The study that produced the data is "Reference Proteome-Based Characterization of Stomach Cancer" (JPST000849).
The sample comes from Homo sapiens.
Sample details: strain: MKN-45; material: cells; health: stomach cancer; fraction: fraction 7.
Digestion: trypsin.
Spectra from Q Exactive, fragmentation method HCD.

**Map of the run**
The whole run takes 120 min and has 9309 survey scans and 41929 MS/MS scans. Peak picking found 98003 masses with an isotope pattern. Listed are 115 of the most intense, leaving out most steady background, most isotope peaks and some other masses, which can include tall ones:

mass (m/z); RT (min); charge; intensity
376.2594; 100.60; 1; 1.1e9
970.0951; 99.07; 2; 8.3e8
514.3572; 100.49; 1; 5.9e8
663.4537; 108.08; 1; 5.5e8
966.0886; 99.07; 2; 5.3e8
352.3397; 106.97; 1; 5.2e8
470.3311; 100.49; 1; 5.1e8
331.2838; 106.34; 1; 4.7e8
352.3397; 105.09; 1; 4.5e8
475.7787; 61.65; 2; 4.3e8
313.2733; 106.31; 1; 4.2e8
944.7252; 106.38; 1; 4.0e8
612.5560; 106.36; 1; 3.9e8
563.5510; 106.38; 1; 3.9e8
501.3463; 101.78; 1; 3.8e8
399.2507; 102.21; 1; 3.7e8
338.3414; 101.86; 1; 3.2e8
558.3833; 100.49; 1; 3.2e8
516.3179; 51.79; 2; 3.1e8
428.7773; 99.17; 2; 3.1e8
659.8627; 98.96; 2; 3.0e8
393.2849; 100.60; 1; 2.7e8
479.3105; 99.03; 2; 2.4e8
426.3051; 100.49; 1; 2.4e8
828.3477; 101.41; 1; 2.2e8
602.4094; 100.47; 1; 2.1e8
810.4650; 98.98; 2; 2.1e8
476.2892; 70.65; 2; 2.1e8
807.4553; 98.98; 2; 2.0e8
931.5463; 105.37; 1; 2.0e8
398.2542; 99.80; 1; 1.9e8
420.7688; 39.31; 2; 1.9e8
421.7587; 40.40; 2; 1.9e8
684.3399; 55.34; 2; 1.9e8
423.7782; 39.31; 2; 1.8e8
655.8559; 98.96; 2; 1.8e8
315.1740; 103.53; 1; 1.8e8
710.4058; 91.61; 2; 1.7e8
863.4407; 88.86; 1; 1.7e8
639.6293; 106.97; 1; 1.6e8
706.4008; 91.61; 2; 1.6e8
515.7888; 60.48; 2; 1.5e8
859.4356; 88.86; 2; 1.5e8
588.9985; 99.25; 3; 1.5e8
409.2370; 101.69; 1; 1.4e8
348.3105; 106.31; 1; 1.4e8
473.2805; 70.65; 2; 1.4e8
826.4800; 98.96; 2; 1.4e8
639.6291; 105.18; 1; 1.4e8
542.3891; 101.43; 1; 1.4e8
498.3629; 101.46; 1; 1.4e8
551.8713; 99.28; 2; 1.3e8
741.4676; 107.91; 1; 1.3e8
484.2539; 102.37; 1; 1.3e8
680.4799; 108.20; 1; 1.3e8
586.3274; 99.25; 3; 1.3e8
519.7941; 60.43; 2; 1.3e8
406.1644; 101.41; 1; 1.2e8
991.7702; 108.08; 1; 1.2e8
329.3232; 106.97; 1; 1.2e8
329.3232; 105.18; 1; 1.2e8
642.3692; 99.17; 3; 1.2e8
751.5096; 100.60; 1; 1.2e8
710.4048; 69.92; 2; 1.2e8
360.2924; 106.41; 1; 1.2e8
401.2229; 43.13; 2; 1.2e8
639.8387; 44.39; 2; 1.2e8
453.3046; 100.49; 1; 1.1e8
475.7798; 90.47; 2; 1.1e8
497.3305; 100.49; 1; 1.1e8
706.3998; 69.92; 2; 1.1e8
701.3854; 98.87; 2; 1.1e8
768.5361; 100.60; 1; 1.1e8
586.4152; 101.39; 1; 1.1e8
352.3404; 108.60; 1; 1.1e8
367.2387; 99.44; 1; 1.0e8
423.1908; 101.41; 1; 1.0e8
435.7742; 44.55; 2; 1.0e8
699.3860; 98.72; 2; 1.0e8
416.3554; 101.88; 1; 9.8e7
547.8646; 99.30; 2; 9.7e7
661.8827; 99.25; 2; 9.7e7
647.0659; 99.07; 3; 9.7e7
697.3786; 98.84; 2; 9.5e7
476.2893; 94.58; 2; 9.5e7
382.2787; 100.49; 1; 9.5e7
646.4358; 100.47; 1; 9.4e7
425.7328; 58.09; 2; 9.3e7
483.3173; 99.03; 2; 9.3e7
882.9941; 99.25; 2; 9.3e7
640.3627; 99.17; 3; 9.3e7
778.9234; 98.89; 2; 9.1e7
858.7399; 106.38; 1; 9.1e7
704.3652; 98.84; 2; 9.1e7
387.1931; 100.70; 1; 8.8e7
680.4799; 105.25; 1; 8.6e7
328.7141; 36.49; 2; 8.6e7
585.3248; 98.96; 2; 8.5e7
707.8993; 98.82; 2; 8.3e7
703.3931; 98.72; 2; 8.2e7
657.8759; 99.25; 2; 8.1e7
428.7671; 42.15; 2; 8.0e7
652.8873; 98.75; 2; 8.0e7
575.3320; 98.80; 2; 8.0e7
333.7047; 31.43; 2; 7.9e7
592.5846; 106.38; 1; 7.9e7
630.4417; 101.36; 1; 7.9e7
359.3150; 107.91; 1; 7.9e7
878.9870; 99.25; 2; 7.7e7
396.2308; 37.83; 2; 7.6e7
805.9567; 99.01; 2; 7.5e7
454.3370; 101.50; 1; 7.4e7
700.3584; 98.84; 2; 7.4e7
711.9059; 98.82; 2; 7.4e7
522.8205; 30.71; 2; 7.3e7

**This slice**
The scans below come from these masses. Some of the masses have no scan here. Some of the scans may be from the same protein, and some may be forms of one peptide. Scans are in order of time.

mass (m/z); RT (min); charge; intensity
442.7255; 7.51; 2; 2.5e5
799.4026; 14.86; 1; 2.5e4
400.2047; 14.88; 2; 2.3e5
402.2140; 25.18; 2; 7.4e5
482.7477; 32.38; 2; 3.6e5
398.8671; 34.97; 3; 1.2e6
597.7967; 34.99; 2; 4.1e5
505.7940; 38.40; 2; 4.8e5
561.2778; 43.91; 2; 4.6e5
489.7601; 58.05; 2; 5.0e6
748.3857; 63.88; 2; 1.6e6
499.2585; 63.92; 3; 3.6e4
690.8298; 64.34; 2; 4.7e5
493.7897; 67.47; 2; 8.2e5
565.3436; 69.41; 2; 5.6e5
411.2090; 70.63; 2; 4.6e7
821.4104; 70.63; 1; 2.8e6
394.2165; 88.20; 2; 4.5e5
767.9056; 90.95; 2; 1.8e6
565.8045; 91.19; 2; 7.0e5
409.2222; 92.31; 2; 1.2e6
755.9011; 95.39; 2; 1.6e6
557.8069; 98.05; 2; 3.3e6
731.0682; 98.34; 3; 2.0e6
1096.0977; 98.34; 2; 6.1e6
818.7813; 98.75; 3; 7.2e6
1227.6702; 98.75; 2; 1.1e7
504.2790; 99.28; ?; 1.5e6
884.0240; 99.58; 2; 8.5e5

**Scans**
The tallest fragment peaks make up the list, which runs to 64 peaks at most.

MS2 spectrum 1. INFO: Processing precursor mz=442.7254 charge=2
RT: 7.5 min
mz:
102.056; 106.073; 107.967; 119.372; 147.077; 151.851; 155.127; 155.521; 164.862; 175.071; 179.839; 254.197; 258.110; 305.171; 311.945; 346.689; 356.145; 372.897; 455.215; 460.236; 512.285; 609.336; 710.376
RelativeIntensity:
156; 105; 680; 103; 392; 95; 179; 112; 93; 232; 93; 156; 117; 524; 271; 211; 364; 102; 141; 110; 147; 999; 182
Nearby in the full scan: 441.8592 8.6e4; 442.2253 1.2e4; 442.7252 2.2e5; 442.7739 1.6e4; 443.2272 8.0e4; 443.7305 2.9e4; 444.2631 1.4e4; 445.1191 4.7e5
Top hit: SSTPEEVK[Label:13C(6)15N(2)]
Estimated confidence: almost certain, 99%
What each peak is:
102.06,immonium E
147.08,a2
155.13,y1
175.07,b2
254.20,y2
258.11,b3-H2O
305.17,y5++
346.69,y6-H2O++
356.15,internal PEE
455.22,internal PEEV
512.29,y4
609.34,y5
710.38,y6

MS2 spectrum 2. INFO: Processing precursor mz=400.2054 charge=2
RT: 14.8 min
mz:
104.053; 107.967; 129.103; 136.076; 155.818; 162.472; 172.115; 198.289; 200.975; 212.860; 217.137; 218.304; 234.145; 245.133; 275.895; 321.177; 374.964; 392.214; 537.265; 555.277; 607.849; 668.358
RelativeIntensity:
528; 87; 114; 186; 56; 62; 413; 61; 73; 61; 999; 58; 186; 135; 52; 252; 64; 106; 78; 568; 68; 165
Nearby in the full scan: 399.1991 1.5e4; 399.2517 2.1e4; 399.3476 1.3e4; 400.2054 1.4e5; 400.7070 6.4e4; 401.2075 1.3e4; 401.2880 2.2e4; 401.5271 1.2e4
Top hit: MIYASSK
Estimated confidence: almost certain, 99%
What each peak is:
104.05,immonium M
129.10,y1-H2O
136.08,immonium Y
217.14,a2
234.15,y2
245.13,b2
321.18,y3
392.21,y4
537.27,y5-H2O
555.28,y5
668.36,y6

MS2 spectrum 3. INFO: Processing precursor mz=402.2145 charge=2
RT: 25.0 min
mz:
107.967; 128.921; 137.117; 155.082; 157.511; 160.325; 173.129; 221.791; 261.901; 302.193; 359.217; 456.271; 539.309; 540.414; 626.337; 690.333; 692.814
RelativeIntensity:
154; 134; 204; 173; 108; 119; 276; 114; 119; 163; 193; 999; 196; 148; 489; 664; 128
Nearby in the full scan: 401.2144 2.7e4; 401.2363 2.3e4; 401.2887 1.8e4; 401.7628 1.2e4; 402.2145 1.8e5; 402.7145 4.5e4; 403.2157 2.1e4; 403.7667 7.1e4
Top hit: ISM[Oxidation]PGFK[Label:13C(6)15N(2)]
Estimated confidence: almost certain, 99%
What each peak is:
137.12,y1-H2O
155.08,internal PG
173.13,a2
302.19,y2
359.22,y3
456.27,y4
539.31,y5-CH4SO
626.34,y6-CH4SO
690.33,y6

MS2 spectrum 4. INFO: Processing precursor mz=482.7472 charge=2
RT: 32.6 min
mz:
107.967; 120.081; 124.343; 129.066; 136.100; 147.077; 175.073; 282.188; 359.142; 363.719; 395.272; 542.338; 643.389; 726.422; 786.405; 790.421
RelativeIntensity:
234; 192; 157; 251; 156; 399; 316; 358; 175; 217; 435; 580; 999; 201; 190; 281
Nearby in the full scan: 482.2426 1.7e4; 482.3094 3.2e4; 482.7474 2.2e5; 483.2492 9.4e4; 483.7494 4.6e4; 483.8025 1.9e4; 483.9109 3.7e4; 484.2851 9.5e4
Top hit: SSM[Oxidation]TFLTR[Label:13C(6)]
Estimated confidence: almost certain, 99%
What each peak is:
120.08,immonium F
147.08,a2
175.07,b2
282.19,y2
395.27,y3
542.34,y4
643.39,y5
726.42,y6-CH4SO
790.42,y6

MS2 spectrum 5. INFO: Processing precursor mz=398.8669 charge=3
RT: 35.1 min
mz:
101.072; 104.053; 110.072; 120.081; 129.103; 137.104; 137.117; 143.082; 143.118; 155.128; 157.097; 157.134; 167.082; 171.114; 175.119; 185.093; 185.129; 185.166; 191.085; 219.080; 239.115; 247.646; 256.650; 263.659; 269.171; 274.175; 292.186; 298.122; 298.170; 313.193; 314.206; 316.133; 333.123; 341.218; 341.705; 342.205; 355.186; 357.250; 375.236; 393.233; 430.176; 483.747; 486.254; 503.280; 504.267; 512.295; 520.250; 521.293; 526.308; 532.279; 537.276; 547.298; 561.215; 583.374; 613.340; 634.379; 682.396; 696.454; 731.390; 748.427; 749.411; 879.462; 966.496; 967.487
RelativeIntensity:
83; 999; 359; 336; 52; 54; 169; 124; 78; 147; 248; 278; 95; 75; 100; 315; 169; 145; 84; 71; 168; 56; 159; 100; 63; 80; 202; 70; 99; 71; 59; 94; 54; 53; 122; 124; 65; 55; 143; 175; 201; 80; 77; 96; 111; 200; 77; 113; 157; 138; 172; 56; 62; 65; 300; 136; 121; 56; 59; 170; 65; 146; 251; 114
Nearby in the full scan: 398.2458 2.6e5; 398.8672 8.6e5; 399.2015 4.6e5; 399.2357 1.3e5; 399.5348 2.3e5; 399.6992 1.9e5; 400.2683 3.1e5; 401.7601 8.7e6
Top hit: MPSMNIQTHK[Label:13C(6)15N(2)]
Estimated confidence: almost certain, 99%
What each peak is:
101.07,immonium Q
104.05,immonium M
110.07,immonium H
137.12,y1-H2O
155.13,y1
274.18,y2-H2O
292.19,y2
298.12,b3-H2O
316.13,b3
333.12,internal SMN
355.19,y9+++
393.23,y3
430.18,internal PSMN
483.75,y8++
503.28,y4-H2O
504.27,y4-NH3
521.29,y4
532.28,y9++
561.22,b5
634.38,y5
731.39,y6-NH3
748.43,y6
879.46,y7
966.50,y8

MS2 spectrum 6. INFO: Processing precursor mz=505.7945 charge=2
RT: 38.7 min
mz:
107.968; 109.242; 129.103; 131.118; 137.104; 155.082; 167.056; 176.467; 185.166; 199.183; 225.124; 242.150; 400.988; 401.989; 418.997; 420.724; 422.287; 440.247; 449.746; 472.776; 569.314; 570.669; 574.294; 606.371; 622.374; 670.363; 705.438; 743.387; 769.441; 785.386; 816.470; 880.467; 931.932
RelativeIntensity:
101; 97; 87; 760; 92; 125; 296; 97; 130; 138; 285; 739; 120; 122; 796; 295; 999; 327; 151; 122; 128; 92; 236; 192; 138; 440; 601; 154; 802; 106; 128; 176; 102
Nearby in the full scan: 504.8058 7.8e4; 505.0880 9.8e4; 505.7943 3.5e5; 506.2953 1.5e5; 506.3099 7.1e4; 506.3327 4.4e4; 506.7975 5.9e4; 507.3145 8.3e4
Top hit: LQVTM[Oxidation]PGIK[Label:13C(6)15N(2)]
Estimated confidence: almost certain, 99%
What each peak is:
155.08,internal PG
225.12,b2-NH3
242.15,b2
422.29,y4
440.25,y8-H2O++
569.31,y5
606.37,y6-CH4SO
670.36,y6
705.44,y7-CH4SO
743.39,b7
769.44,y7
880.47,y8-NH3

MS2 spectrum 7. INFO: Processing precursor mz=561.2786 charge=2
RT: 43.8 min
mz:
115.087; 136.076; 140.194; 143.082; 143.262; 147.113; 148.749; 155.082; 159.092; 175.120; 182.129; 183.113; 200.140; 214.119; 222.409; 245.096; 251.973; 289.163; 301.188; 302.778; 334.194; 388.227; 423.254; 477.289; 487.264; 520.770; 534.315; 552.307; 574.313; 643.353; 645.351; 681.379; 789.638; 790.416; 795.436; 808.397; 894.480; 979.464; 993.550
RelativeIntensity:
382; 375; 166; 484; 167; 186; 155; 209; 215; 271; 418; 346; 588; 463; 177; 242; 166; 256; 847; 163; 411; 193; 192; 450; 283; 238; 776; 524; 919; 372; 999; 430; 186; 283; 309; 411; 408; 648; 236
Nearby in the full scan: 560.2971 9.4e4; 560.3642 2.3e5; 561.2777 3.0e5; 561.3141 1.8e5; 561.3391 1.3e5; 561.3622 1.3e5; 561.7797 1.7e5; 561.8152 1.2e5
Top hit: AAGNYAWVNR
Estimated confidence: almost certain, 99%
What each peak is:
115.09,a2
136.08,immonium Y
143.08,b2
159.09,immonium W
175.12,y1
289.16,y2
388.23,y3
574.31,y4
645.35,y5
808.40,y6
979.46,y8

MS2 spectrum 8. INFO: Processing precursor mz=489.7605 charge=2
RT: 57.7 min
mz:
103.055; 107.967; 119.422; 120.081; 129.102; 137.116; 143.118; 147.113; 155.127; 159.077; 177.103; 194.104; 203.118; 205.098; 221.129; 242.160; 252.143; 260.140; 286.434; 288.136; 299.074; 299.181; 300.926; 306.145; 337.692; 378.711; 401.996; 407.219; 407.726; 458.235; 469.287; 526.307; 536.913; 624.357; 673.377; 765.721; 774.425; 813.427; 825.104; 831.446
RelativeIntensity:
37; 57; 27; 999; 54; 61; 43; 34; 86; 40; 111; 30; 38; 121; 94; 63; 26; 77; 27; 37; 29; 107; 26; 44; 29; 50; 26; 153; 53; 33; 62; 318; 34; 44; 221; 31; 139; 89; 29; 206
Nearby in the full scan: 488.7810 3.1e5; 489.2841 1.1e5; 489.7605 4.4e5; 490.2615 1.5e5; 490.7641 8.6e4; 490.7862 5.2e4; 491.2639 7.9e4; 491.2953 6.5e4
Top hit: FGTFGGLGSK[Label:13C(6)15N(2)]
Estimated confidence: almost certain, 99%
What each peak is:
120.08,immonium F
137.12,y1-H2O
155.13,y1
159.08,internal GT
177.10,a2
205.10,b2
242.16,y2
288.14,b3-H2O
299.18,y3
306.15,b3
378.71,y8-H2O++
407.22,y9-H2O++
469.29,y5
526.31,y6
673.38,y7
774.43,y8
831.45,y9

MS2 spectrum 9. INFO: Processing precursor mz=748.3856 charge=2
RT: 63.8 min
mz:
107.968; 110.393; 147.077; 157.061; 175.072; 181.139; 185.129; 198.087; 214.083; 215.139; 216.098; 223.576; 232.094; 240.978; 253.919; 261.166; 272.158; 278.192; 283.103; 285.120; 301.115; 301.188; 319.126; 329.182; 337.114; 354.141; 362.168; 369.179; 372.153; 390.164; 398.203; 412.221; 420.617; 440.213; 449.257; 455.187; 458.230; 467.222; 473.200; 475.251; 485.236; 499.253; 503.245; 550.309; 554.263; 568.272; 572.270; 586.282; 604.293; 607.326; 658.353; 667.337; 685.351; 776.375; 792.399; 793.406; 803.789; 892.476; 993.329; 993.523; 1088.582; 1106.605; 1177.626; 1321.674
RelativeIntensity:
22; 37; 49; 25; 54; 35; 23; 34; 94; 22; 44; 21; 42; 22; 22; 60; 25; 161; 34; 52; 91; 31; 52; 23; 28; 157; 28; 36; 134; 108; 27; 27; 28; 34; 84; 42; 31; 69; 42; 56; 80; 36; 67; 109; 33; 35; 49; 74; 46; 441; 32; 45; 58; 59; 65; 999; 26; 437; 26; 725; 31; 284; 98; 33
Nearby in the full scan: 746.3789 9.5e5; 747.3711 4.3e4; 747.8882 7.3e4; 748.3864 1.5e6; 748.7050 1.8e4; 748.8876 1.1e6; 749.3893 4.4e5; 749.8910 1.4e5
Top hit: SSGSALTVWGTGNPR[Label:13C(6)]
Estimated confidence: almost certain, 99%
What each peak is:
147.08,a2
157.06,b2-H2O
175.07,b2
181.14,y1
185.13,internal AL
198.09,internal GSA-H2O
214.08,b3-H2O
215.14,internal LT
216.10,internal GSA
232.09,b3
261.17,y2-NH3
278.19,y2
301.12,b4-H2O
319.13,b4
329.18,internal GSAL
362.17,a5
372.15,b5-H2O
390.16,b5
449.26,y4
475.25,a6
485.24,b6-H2O
503.25,b6
550.31,y5
586.28,b7-H2O
604.29,b7
607.33,y6
685.35,b8-H2O
776.38,y7-NH3
793.41,y7
892.48,y8
993.52,y9
1106.61,y10

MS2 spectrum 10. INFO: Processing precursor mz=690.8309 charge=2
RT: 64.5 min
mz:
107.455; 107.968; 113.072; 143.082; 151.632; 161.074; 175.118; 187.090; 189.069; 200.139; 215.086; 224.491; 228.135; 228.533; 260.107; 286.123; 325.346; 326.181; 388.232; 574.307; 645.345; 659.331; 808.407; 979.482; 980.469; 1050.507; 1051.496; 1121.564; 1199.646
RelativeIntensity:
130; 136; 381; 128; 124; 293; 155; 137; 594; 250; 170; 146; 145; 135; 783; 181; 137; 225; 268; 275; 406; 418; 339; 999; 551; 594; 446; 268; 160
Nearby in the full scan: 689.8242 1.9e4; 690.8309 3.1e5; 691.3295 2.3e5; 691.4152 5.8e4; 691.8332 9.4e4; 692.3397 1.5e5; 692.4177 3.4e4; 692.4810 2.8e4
Relative to scan 7, this peptide measures about 259.10 Da heavier. Shared peaks include scan 7's y1, y3, y4, y5, y6 and y8.
Top hit: GMAAAGNYAWVNR
Estimated confidence: almost certain, 99%
What each peak is:
143.08,internal AA
161.07,a2
175.12,y1
189.07,b2
260.11,b3
388.23,y3
574.31,y4
645.35,y5
808.41,y6
979.48,y8
1050.51,y9
1121.56,y10

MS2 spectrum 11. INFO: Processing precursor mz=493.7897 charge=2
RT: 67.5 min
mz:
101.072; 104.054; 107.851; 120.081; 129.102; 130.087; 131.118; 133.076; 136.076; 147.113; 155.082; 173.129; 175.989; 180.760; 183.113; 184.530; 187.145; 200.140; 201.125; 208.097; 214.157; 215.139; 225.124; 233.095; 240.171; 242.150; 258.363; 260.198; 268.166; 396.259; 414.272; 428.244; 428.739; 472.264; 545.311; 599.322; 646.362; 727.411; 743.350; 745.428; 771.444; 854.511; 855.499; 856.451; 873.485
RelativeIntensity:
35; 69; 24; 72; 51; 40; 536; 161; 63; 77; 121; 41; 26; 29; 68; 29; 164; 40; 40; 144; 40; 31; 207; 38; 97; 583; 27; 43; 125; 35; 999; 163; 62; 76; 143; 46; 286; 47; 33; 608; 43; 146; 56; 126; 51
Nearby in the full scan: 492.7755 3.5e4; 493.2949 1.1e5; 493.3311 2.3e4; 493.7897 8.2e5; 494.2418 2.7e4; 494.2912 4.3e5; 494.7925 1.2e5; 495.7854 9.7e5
Compared with scan 6, the neutral mass is about 24.01 Da lighter. The peaks in common include scan 6's b2. Moved by the same mass: scan 6's y5 to 545.31, y6 to 646.36, y7 to 745.43.
Top hit: LQVTMPGIK
Estimated confidence: almost certain, 99%
What each peak is:
101.07,immonium Q
104.05,immonium M
129.10,y1-H2O
130.09,y1-NH3
147.11,y1
155.08,internal PG
173.13,internal VT-CO
183.11,internal VT-H2O
201.13,internal VT
214.16,a2
225.12,b2-NH3
233.10,internal TM
242.15,b2
260.20,y2
268.17,internal PGI
396.26,y4-H2O
414.27,y4
428.24,y8-H2O++
428.74,y8-NH3++
545.31,y5
646.36,y6
727.41,y7-H2O
745.43,y7
873.49,y8

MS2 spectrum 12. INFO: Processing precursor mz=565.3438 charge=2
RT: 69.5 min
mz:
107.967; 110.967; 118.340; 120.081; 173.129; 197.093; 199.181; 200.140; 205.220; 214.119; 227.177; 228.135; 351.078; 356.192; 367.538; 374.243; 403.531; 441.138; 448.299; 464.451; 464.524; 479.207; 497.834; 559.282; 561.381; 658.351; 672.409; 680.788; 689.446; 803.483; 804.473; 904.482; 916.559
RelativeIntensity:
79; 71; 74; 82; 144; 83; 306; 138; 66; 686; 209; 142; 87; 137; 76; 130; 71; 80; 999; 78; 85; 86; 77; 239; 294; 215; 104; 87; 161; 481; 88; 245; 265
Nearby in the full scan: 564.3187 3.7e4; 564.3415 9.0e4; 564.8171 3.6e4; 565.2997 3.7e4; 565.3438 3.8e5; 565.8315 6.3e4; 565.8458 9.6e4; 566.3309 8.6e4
Top hit: VNLNQIPLGR[Label:13C(6)]
Estimated confidence: almost certain, 99%
What each peak is:
197.09,b2-NH3
200.14,internal NL-CO
214.12,b2
228.14,internal NL
356.19,internal LNQ
448.30,y4
561.38,y5
672.41,y6-NH3
689.45,y6
803.48,y7
916.56,y8

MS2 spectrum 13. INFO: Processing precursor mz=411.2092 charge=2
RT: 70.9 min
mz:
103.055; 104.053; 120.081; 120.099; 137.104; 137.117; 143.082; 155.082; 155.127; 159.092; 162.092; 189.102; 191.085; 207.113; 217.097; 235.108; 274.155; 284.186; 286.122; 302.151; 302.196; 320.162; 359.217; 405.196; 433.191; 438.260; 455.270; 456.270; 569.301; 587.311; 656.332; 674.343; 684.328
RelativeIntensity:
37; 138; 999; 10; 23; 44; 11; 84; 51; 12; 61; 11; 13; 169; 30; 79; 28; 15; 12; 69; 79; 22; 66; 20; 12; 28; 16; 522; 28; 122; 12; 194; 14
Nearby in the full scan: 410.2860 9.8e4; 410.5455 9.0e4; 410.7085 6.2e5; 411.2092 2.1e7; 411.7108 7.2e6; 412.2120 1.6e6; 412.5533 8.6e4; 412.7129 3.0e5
Top hit: FSMPGFK[Label:13C(6)15N(2)]
Estimated confidence: almost certain, 99%
What each peak is:
104.05,immonium M
120.08,immonium F
137.12,y1-H2O
155.08,internal PG
155.13,y1
207.11,a2
217.10,b2-H2O
235.11,b2
284.19,y2-H2O
286.12,internal MPG
302.15,internal PGF
302.20,y2
359.22,y3
433.19,internal MPGF
438.26,y4-H2O
456.27,y4
587.31,y5
656.33,y6-H2O
674.34,y6

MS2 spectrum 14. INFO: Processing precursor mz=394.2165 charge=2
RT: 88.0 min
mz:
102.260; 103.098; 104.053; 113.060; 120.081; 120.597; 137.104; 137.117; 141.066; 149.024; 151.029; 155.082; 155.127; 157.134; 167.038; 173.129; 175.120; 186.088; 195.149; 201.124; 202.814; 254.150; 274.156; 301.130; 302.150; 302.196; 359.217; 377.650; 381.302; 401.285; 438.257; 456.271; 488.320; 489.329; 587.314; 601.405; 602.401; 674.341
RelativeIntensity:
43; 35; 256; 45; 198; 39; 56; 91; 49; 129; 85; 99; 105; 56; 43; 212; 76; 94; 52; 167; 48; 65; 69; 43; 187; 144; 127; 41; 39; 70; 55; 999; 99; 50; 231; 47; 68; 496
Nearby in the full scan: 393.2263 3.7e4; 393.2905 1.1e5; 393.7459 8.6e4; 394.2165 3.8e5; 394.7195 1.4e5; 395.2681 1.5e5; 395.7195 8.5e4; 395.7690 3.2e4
Compared with scan 3, this peptide measures about 16.00 Da lighter. Recurring here: that scan's y2, y3 and y4. Moved by the same mass: that scan's y6 to 674.34.
Top hit: ISMPGFK[Label:13C(6)15N(2)]
Estimated confidence: almost certain, 99%
What each peak is:
104.05,immonium M
120.08,immonium F
137.12,y1-H2O
155.08,internal PG
155.13,y1
173.13,a2
201.12,b2
302.15,internal PGF
302.20,y2
359.22,y3
456.27,y4
587.31,y5
674.34,y6

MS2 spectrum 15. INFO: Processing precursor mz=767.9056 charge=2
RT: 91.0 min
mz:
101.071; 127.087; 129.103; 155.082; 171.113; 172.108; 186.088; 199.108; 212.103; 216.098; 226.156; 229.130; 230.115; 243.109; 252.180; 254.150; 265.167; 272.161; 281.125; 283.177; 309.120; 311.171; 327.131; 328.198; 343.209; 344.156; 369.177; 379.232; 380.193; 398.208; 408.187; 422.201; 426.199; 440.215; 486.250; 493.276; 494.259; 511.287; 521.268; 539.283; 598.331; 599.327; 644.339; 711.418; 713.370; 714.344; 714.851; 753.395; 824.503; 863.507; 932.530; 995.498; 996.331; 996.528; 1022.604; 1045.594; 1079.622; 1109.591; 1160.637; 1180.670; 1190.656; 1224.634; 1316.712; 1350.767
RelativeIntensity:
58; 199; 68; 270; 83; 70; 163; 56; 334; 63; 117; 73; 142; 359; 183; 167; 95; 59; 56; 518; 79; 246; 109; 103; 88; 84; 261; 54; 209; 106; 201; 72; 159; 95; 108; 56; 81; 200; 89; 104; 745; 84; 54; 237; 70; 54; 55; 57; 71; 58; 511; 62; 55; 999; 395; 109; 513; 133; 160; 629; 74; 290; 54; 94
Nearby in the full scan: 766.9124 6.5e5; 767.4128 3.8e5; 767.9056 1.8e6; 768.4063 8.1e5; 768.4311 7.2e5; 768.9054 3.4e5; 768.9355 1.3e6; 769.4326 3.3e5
Top hit: GPGVDLPSVNLSM[Oxidation]PK[Label:13C(6)15N(2)]
Estimated confidence: almost certain, 99%
What each peak is:
127.09,a2
155.08,b2
212.10,b3
252.18,y2
254.15,internal PGV
283.18,a4
311.17,b4
369.18,internal PGVD
398.21,y7-NH3++
408.19,b5-H2O
426.20,b5
486.25,y4
511.29,a6
521.27,b6-H2O
539.28,b6
599.33,y5
713.37,y6
932.53,y9-CH4SO
996.53,y9
1160.64,y11-CH4SO
1224.63,y11

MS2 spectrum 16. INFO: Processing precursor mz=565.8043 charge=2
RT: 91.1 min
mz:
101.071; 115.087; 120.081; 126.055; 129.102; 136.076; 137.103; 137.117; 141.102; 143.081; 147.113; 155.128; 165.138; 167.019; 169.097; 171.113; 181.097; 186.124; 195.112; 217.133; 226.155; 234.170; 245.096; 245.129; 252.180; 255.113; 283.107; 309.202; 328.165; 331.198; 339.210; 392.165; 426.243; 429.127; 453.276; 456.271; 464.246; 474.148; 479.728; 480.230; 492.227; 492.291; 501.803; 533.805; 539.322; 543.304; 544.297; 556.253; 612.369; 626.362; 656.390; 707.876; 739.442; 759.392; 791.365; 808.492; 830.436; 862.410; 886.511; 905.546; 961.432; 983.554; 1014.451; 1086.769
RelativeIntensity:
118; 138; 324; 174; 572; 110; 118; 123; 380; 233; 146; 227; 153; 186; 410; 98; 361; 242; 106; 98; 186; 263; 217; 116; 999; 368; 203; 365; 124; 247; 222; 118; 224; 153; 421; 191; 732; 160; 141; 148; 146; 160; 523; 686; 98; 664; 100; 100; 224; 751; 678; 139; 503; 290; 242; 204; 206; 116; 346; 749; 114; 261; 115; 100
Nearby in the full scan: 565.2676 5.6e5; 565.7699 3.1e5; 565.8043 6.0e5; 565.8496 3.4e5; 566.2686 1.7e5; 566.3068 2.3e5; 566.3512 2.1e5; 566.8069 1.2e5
Top hit: M[Oxidation]PFLSISSPK[Label:13C(6)15N(2)]
Estimated confidence: almost certain, 99%
What each peak is:
120.08,immonium F
137.12,y1-H2O
155.13,y1
181.10,b2-CH4SO
234.17,y2-H2O
245.10,b2
252.18,y2
328.17,b3-CH4SO
339.21,y3
392.17,b3
426.24,y4
492.29,y9++
533.81,prec-CH4SO++
539.32,y5
626.36,y6
739.44,y7
886.51,y8
983.55,y9

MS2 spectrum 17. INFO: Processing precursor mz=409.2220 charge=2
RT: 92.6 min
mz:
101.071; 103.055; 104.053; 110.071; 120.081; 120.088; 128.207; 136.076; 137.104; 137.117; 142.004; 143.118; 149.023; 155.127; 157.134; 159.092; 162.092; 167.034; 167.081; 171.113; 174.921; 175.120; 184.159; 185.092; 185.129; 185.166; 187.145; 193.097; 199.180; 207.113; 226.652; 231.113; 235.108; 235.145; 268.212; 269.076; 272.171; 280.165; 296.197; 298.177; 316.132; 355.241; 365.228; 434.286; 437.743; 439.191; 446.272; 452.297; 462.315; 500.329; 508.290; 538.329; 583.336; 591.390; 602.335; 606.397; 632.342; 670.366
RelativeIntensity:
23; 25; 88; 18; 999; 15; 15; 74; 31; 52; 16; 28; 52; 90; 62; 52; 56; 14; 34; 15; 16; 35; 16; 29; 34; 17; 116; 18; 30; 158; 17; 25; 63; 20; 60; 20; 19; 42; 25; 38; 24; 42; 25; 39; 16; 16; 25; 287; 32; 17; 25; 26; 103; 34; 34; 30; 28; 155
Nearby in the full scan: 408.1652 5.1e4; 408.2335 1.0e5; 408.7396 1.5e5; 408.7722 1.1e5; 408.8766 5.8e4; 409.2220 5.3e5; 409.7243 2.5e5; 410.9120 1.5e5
Top hit: FSMPSLK[Label:13C(6)15N(2)]
Estimated confidence: almost certain, 99%
What each peak is:
104.05,immonium M
120.08,immonium F
137.12,y1-H2O
155.13,y1
167.08,internal PS-H2O
185.09,internal PS
207.11,a2
226.65,y4++
235.11,b2
268.21,y2
280.17,internal PSL-H2O
298.18,internal PSL
316.13,internal SMP
355.24,y3
434.29,y4-H2O
452.30,y4
583.34,y5
670.37,y6

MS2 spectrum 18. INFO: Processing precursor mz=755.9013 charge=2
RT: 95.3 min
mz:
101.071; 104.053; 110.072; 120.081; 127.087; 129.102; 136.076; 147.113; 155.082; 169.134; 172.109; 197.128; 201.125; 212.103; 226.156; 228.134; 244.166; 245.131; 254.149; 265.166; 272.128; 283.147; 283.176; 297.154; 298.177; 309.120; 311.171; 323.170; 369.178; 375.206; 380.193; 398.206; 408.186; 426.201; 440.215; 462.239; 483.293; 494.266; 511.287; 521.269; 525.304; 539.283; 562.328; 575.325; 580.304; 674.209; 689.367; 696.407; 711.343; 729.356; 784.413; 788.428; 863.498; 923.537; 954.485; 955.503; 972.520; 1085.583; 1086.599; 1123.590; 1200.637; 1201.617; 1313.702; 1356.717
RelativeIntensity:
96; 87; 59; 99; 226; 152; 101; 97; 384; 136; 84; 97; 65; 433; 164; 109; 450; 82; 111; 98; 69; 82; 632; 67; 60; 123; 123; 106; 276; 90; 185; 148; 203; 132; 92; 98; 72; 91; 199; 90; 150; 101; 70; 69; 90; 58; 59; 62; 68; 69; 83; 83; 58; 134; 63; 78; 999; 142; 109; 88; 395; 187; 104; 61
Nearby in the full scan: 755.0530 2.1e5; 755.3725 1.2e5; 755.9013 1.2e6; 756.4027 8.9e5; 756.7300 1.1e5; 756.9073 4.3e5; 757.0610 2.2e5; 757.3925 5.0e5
Against scan 15, this peptide measures about 24.01 Da lighter. The peaks in common include that scan's b2, b3, b4, b5 and b6. Shifted by that mass: that scan's y4 to 462.24, y5 to 575.33, y6 to 689.37, y9 to 972.52, y11 to 1200.64.
Top hit: GPGVDLPSVNLSMPK
Estimated confidence: almost certain, 99%
What each peak is:
104.05,immonium M
127.09,a2
129.10,y1-H2O
147.11,y1
155.08,b2
201.13,internal LS
212.10,b3
226.16,y2-H2O
228.13,internal NL
244.17,y2
254.15,internal PGV
283.18,a4
298.18,internal LPS
311.17,b4
369.18,internal PGVD
375.21,y3
398.21,a5
408.19,b5-H2O
426.20,b5
462.24,y4
511.29,a6
521.27,b6-H2O
539.28,b6
575.33,y5
689.37,y6
788.43,y7
955.50,y9-NH3
972.52,y9
1200.64,y11
1356.72,y13

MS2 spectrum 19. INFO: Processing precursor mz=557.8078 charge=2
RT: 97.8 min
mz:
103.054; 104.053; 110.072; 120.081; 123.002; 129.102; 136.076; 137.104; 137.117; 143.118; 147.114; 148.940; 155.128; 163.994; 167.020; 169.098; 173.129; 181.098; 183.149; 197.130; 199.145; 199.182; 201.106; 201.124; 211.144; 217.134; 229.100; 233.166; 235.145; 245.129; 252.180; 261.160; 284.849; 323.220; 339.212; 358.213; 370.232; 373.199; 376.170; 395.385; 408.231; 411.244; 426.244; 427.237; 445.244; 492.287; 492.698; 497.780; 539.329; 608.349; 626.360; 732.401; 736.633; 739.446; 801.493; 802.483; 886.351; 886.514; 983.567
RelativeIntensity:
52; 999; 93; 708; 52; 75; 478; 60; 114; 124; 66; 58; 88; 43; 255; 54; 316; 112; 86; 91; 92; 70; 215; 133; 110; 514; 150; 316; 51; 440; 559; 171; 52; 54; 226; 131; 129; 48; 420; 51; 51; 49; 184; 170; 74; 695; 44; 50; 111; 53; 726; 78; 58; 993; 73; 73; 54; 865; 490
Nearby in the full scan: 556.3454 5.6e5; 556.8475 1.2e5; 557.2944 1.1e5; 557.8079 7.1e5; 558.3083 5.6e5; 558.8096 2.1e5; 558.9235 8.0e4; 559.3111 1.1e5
Relative to scan 16, the neutral mass is about 15.99 Da lighter. Shared peaks include scan 16's y3, y4, y5, y6, y7, y8, y9 and y9++. Moved by the same mass: that scan's b2 to 229.10, b3 to 376.17.
Top hit: MPFLSISSPK[Label:13C(6)15N(2)]
Estimated confidence: almost certain, 99%
What each peak is:
104.05,immonium M
120.08,immonium F
137.12,y1-H2O
155.13,y1
173.13,internal LS-CO
201.11,a2
201.12,internal LS
217.13,internal PF-CO
229.10,b2
245.13,internal PF
252.18,y2
261.16,y5-H2O++
339.21,y3
358.21,internal PFL
376.17,b3
408.23,y4-H2O
426.24,y4
445.24,internal PFLS
492.29,y9++
539.33,y5
608.35,y6-H2O
626.36,y6
739.45,y7
886.51,y8
983.57,y9

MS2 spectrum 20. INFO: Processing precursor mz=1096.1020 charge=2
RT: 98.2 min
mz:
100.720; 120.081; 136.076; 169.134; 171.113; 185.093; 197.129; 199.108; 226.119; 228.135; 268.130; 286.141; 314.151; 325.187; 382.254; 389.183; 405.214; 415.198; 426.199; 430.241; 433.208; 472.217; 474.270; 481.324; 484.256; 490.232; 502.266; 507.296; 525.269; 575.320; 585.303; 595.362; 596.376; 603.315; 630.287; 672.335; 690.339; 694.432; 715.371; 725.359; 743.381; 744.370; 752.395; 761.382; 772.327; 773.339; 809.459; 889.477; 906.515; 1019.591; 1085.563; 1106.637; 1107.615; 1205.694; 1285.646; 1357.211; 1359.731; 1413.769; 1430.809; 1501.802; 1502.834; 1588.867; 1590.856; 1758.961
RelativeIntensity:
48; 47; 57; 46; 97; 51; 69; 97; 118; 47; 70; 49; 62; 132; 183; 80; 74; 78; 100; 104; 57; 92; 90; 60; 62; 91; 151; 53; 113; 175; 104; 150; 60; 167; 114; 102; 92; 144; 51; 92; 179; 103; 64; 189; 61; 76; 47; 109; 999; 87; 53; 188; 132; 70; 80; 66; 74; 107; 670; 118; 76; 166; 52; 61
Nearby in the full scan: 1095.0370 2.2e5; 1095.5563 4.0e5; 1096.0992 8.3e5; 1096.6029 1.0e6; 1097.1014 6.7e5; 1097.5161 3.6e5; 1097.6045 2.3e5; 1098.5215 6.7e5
Top hit: TPSFGISAPQVSIPDVNVNLK[Label:13C(6)15N(2)]
Estimated confidence: almost certain, 99%
What each peak is:
120.08,immonium F
171.11,a2
185.09,internal PS
199.11,b2
226.12,internal PQ
228.14,internal QV
268.13,b3-H2O
286.14,b3
325.19,internal PQV
382.25,y3
389.18,internal PSFG
405.21,a4
415.20,b4-H2O
426.20,internal PDVN
433.21,b4
472.22,b5-H2O
481.32,y4
490.23,b5
502.27,internal PSFGI
525.27,internal PDVNV
575.32,a6
585.30,b6-H2O
595.36,y5
603.32,b6
672.34,b7-H2O
690.34,b7
694.43,y6
743.38,b8-H2O
761.38,b8
809.46,y7
889.48,y8-NH3
906.52,y8
1019.59,y9
1085.56,b11
1106.64,y10
1205.69,y11
1413.77,y13-NH3
1430.81,y13
1588.87,y15
1758.96,y17

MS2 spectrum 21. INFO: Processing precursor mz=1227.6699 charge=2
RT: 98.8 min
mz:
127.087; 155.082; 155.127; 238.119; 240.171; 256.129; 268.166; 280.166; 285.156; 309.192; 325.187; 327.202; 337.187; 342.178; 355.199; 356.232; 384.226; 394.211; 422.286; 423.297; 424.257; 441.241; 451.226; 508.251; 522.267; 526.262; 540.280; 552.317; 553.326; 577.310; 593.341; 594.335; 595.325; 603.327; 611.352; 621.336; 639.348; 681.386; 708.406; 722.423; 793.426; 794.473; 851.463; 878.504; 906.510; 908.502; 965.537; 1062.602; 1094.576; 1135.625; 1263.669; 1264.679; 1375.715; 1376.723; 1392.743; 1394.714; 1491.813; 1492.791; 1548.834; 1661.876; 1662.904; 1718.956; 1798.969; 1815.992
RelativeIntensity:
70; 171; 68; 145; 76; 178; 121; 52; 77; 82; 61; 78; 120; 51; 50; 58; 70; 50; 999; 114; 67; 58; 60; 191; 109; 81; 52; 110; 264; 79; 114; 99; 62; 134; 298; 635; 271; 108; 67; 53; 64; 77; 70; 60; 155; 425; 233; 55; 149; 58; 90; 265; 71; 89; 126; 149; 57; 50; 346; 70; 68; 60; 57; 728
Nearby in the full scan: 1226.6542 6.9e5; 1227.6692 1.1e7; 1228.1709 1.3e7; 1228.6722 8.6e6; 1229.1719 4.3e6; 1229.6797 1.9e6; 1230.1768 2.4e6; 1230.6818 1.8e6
Top hit: GPTVGGGLPGIGVQGLEGNLQMPGIK[Label:13C(6)15N(2)]
Estimated confidence: almost certain, 99%
What each peak is:
127.09,a2
155.08,b2
155.13,y1
238.12,b3-H2O
256.13,b3
268.17,internal GLP
285.16,internal GVQ
325.19,internal GGLP
327.20,a4
337.19,b4-H2O
342.18,internal GVQG
355.20,b4
394.21,b5-H2O
422.29,y4
424.26,internal PGIGV
451.23,b6-H2O
508.25,b7-H2O
526.26,b7
552.32,internal PGIGVQ
553.33,y5
611.35,a8
621.34,b8-H2O
639.35,b8
681.39,y6
793.43,b10
794.47,y7
851.46,y17-NH3++
906.51,b11
908.50,y8
965.54,y9
1062.60,b13
1094.58,y10
1264.68,y12
1375.72,y13-NH3
1376.72,y13-NH3 isotope
1392.74,y13
1491.81,y14
1548.83,y15
1718.96,y17
1798.97,y18-NH3
1815.99,y18

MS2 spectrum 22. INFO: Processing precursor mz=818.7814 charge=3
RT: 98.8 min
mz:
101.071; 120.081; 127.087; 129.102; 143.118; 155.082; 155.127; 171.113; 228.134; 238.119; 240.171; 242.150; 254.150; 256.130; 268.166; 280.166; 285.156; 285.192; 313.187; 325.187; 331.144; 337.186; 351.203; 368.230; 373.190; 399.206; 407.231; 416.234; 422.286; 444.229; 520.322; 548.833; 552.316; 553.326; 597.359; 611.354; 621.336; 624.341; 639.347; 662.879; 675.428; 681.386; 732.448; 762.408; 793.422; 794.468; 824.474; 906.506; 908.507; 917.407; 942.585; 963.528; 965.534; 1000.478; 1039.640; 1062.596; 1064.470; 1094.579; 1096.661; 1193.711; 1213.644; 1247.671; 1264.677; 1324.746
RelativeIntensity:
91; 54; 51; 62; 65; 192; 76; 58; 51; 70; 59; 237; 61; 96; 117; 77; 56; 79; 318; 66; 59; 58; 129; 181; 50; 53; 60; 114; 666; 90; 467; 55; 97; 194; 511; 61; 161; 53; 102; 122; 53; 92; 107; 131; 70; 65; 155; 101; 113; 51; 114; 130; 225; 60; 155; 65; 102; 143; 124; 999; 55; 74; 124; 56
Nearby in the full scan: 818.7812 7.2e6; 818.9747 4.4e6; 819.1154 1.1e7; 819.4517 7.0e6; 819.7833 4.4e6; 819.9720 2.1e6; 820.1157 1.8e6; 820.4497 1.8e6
Same neutral mass as scan 21, at another charge and at about the same time. The peaks in common include that scan's y4, y5, y6, y7, y8, y9, y10 and y12.
Top hit: GPTVGGGLPGIGVQGLEGNLQMPGIK[Label:13C(6)15N(2)]
Estimated confidence: almost certain, 99%
What each peak is:
101.07,immonium Q
127.09,a2
155.08,b2
155.13,y1
228.13,a3
238.12,b3-H2O
256.13,b3
268.17,internal GLP
285.16,internal GVQ
325.19,internal GGLP
337.19,b4-H2O
373.19,internal LQM
399.21,internal MPGI
422.29,y4
552.32,internal PGIGVQ
553.33,y5
611.35,a8
621.34,b8-H2O
639.35,b8
681.39,y6
793.42,b10
794.47,y7
906.51,b11
908.51,y8
963.53,b12
965.53,y9
1062.60,b13
1094.58,y10
1247.67,b15
1264.68,y12

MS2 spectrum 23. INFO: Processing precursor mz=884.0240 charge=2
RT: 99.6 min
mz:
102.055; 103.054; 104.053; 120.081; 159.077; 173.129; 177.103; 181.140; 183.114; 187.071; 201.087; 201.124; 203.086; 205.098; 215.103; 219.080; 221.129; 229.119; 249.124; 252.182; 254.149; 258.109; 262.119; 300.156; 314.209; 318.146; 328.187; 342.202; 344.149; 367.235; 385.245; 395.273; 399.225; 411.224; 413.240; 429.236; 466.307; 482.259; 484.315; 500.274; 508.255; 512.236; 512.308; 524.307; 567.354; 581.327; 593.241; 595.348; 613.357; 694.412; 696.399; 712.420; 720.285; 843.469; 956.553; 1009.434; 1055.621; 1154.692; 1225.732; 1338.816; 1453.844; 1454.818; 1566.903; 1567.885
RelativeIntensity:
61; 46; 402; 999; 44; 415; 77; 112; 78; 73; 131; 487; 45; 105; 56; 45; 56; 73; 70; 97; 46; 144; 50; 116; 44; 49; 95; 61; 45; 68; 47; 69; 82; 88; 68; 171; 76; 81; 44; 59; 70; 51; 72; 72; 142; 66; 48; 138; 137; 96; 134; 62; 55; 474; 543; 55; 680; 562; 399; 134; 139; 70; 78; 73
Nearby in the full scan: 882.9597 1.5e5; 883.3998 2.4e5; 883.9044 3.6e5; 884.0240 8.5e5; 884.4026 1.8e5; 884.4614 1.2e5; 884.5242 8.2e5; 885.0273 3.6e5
Top hit: TVLDLAVVLFETATLR[Label:13C(6)]
Estimated confidence: almost certain, 99%
What each peak is:
102.06,immonium E
120.08,immonium F
173.13,a2
181.14,y1
183.11,b2-H2O
201.12,b2
229.12,internal LD
300.16,internal DLA
314.21,b3
328.19,internal VLD
342.20,internal LDL
395.27,y3
399.23,internal DLAV
411.22,b4-H2O
413.24,internal LDLA
429.24,b4
466.31,y4
524.31,b5-H2O
567.35,y5
595.35,b6-H2O
613.36,b6
694.41,b7-H2O
696.40,y6
712.42,b7
843.47,y7
956.55,y8
1055.62,y9
1154.69,y10
1225.73,y11
1338.82,y12
1453.84,y13

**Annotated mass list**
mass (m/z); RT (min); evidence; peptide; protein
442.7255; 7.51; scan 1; SSTPEEVK[Label:13C(6)15N(2)]; CFL1
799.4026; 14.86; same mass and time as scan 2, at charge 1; MIYASSK; CFL1 (or a close relative)
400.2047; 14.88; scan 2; MIYASSK; CFL1 (or a close relative)
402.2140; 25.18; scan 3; ISM[Oxidation]PGFK[Label:13C(6)15N(2)]; AHNAK
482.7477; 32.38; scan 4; SSM[Oxidation]TFLTR[Label:13C(6)]; RTCB
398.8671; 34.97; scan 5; MPSMNIQTHK[Label:13C(6)15N(2)]; AHNAK
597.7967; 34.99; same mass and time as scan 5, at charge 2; MPSMNIQTHK[Label:13C(6)15N(2)]; AHNAK
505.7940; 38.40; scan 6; LQVTM[Oxidation]PGIK[Label:13C(6)15N(2)]; AHNAK
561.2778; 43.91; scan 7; AAGNYAWVNR; RTCB
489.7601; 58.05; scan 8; FGTFGGLGSK[Label:13C(6)15N(2)]; AHNAK
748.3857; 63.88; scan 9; SSGSALTVWGTGNPR[Label:13C(6)]; GFUS
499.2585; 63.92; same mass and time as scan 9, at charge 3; SSGSALTVWGTGNPR[Label:13C(6)]; GFUS
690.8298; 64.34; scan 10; GMAAAGNYAWVNR; RTCB
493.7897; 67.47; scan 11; LQVTMPGIK; AHNAK
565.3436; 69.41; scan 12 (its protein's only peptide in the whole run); VNLNQIPLGR[Label:13C(6)]; SPRYD7 (rests on one peptide)
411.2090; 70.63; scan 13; FSMPGFK[Label:13C(6)15N(2)]; AHNAK
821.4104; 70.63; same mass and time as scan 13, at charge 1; FSMPGFK[Label:13C(6)15N(2)]; AHNAK
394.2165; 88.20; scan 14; ISMPGFK[Label:13C(6)15N(2)]; AHNAK
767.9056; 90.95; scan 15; GPGVDLPSVNLSM[Oxidation]PK[Label:13C(6)15N(2)]; AHNAK
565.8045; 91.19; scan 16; M[Oxidation]PFLSISSPK[Label:13C(6)15N(2)]; AHNAK
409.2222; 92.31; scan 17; FSMPSLK[Label:13C(6)15N(2)]; AHNAK
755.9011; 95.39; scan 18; GPGVDLPSVNLSMPK; AHNAK
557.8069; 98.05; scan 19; MPFLSISSPK[Label:13C(6)15N(2)]; AHNAK
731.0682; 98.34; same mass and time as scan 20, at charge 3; TPSFGISAPQVSIPDVNVNLK[Label:13C(6)15N(2)]; AHNAK
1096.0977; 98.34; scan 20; TPSFGISAPQVSIPDVNVNLK[Label:13C(6)15N(2)]; AHNAK
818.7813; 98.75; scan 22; GPTVGGGLPGIGVQGLEGNLQMPGIK[Label:13C(6)15N(2)]; AHNAK
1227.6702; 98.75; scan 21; GPTVGGGLPGIGVQGLEGNLQMPGIK[Label:13C(6)15N(2)]; AHNAK
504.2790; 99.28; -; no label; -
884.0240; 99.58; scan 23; TVLDLAVVLFETATLR[Label:13C(6)]; HSP90B1

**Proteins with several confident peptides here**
- Scans 1 and 2: 2 peptides of Cofilin-1 (CFL1, P23528). These scans cover residues 23-30 and 115-121 of its 166 residues. 1 of the peptides could also come from a close relative.
- Scans 3, 5, 6, 8, 11, 13, 14, 15, 16, 17, 18, 19, 20, 21 and 22: 10 peptides of Neuroblast differentiation-associated protein AHNAK (AHNAK, Q09666). These scans cover residues 244-252, 885-891, 1006-1012, 1569-1578, 2774-2780, 3405-3414, 5184-5204, 5282-5296, 5473-5498 and 5822-5831 of its 5890 residues.
- Scans 4, 7 and 10: 3 peptides of RNA-splicing ligase RtcB homolog (RTCB, Q9Y3I0). These scans cover residues 309-329 of its 505 residues.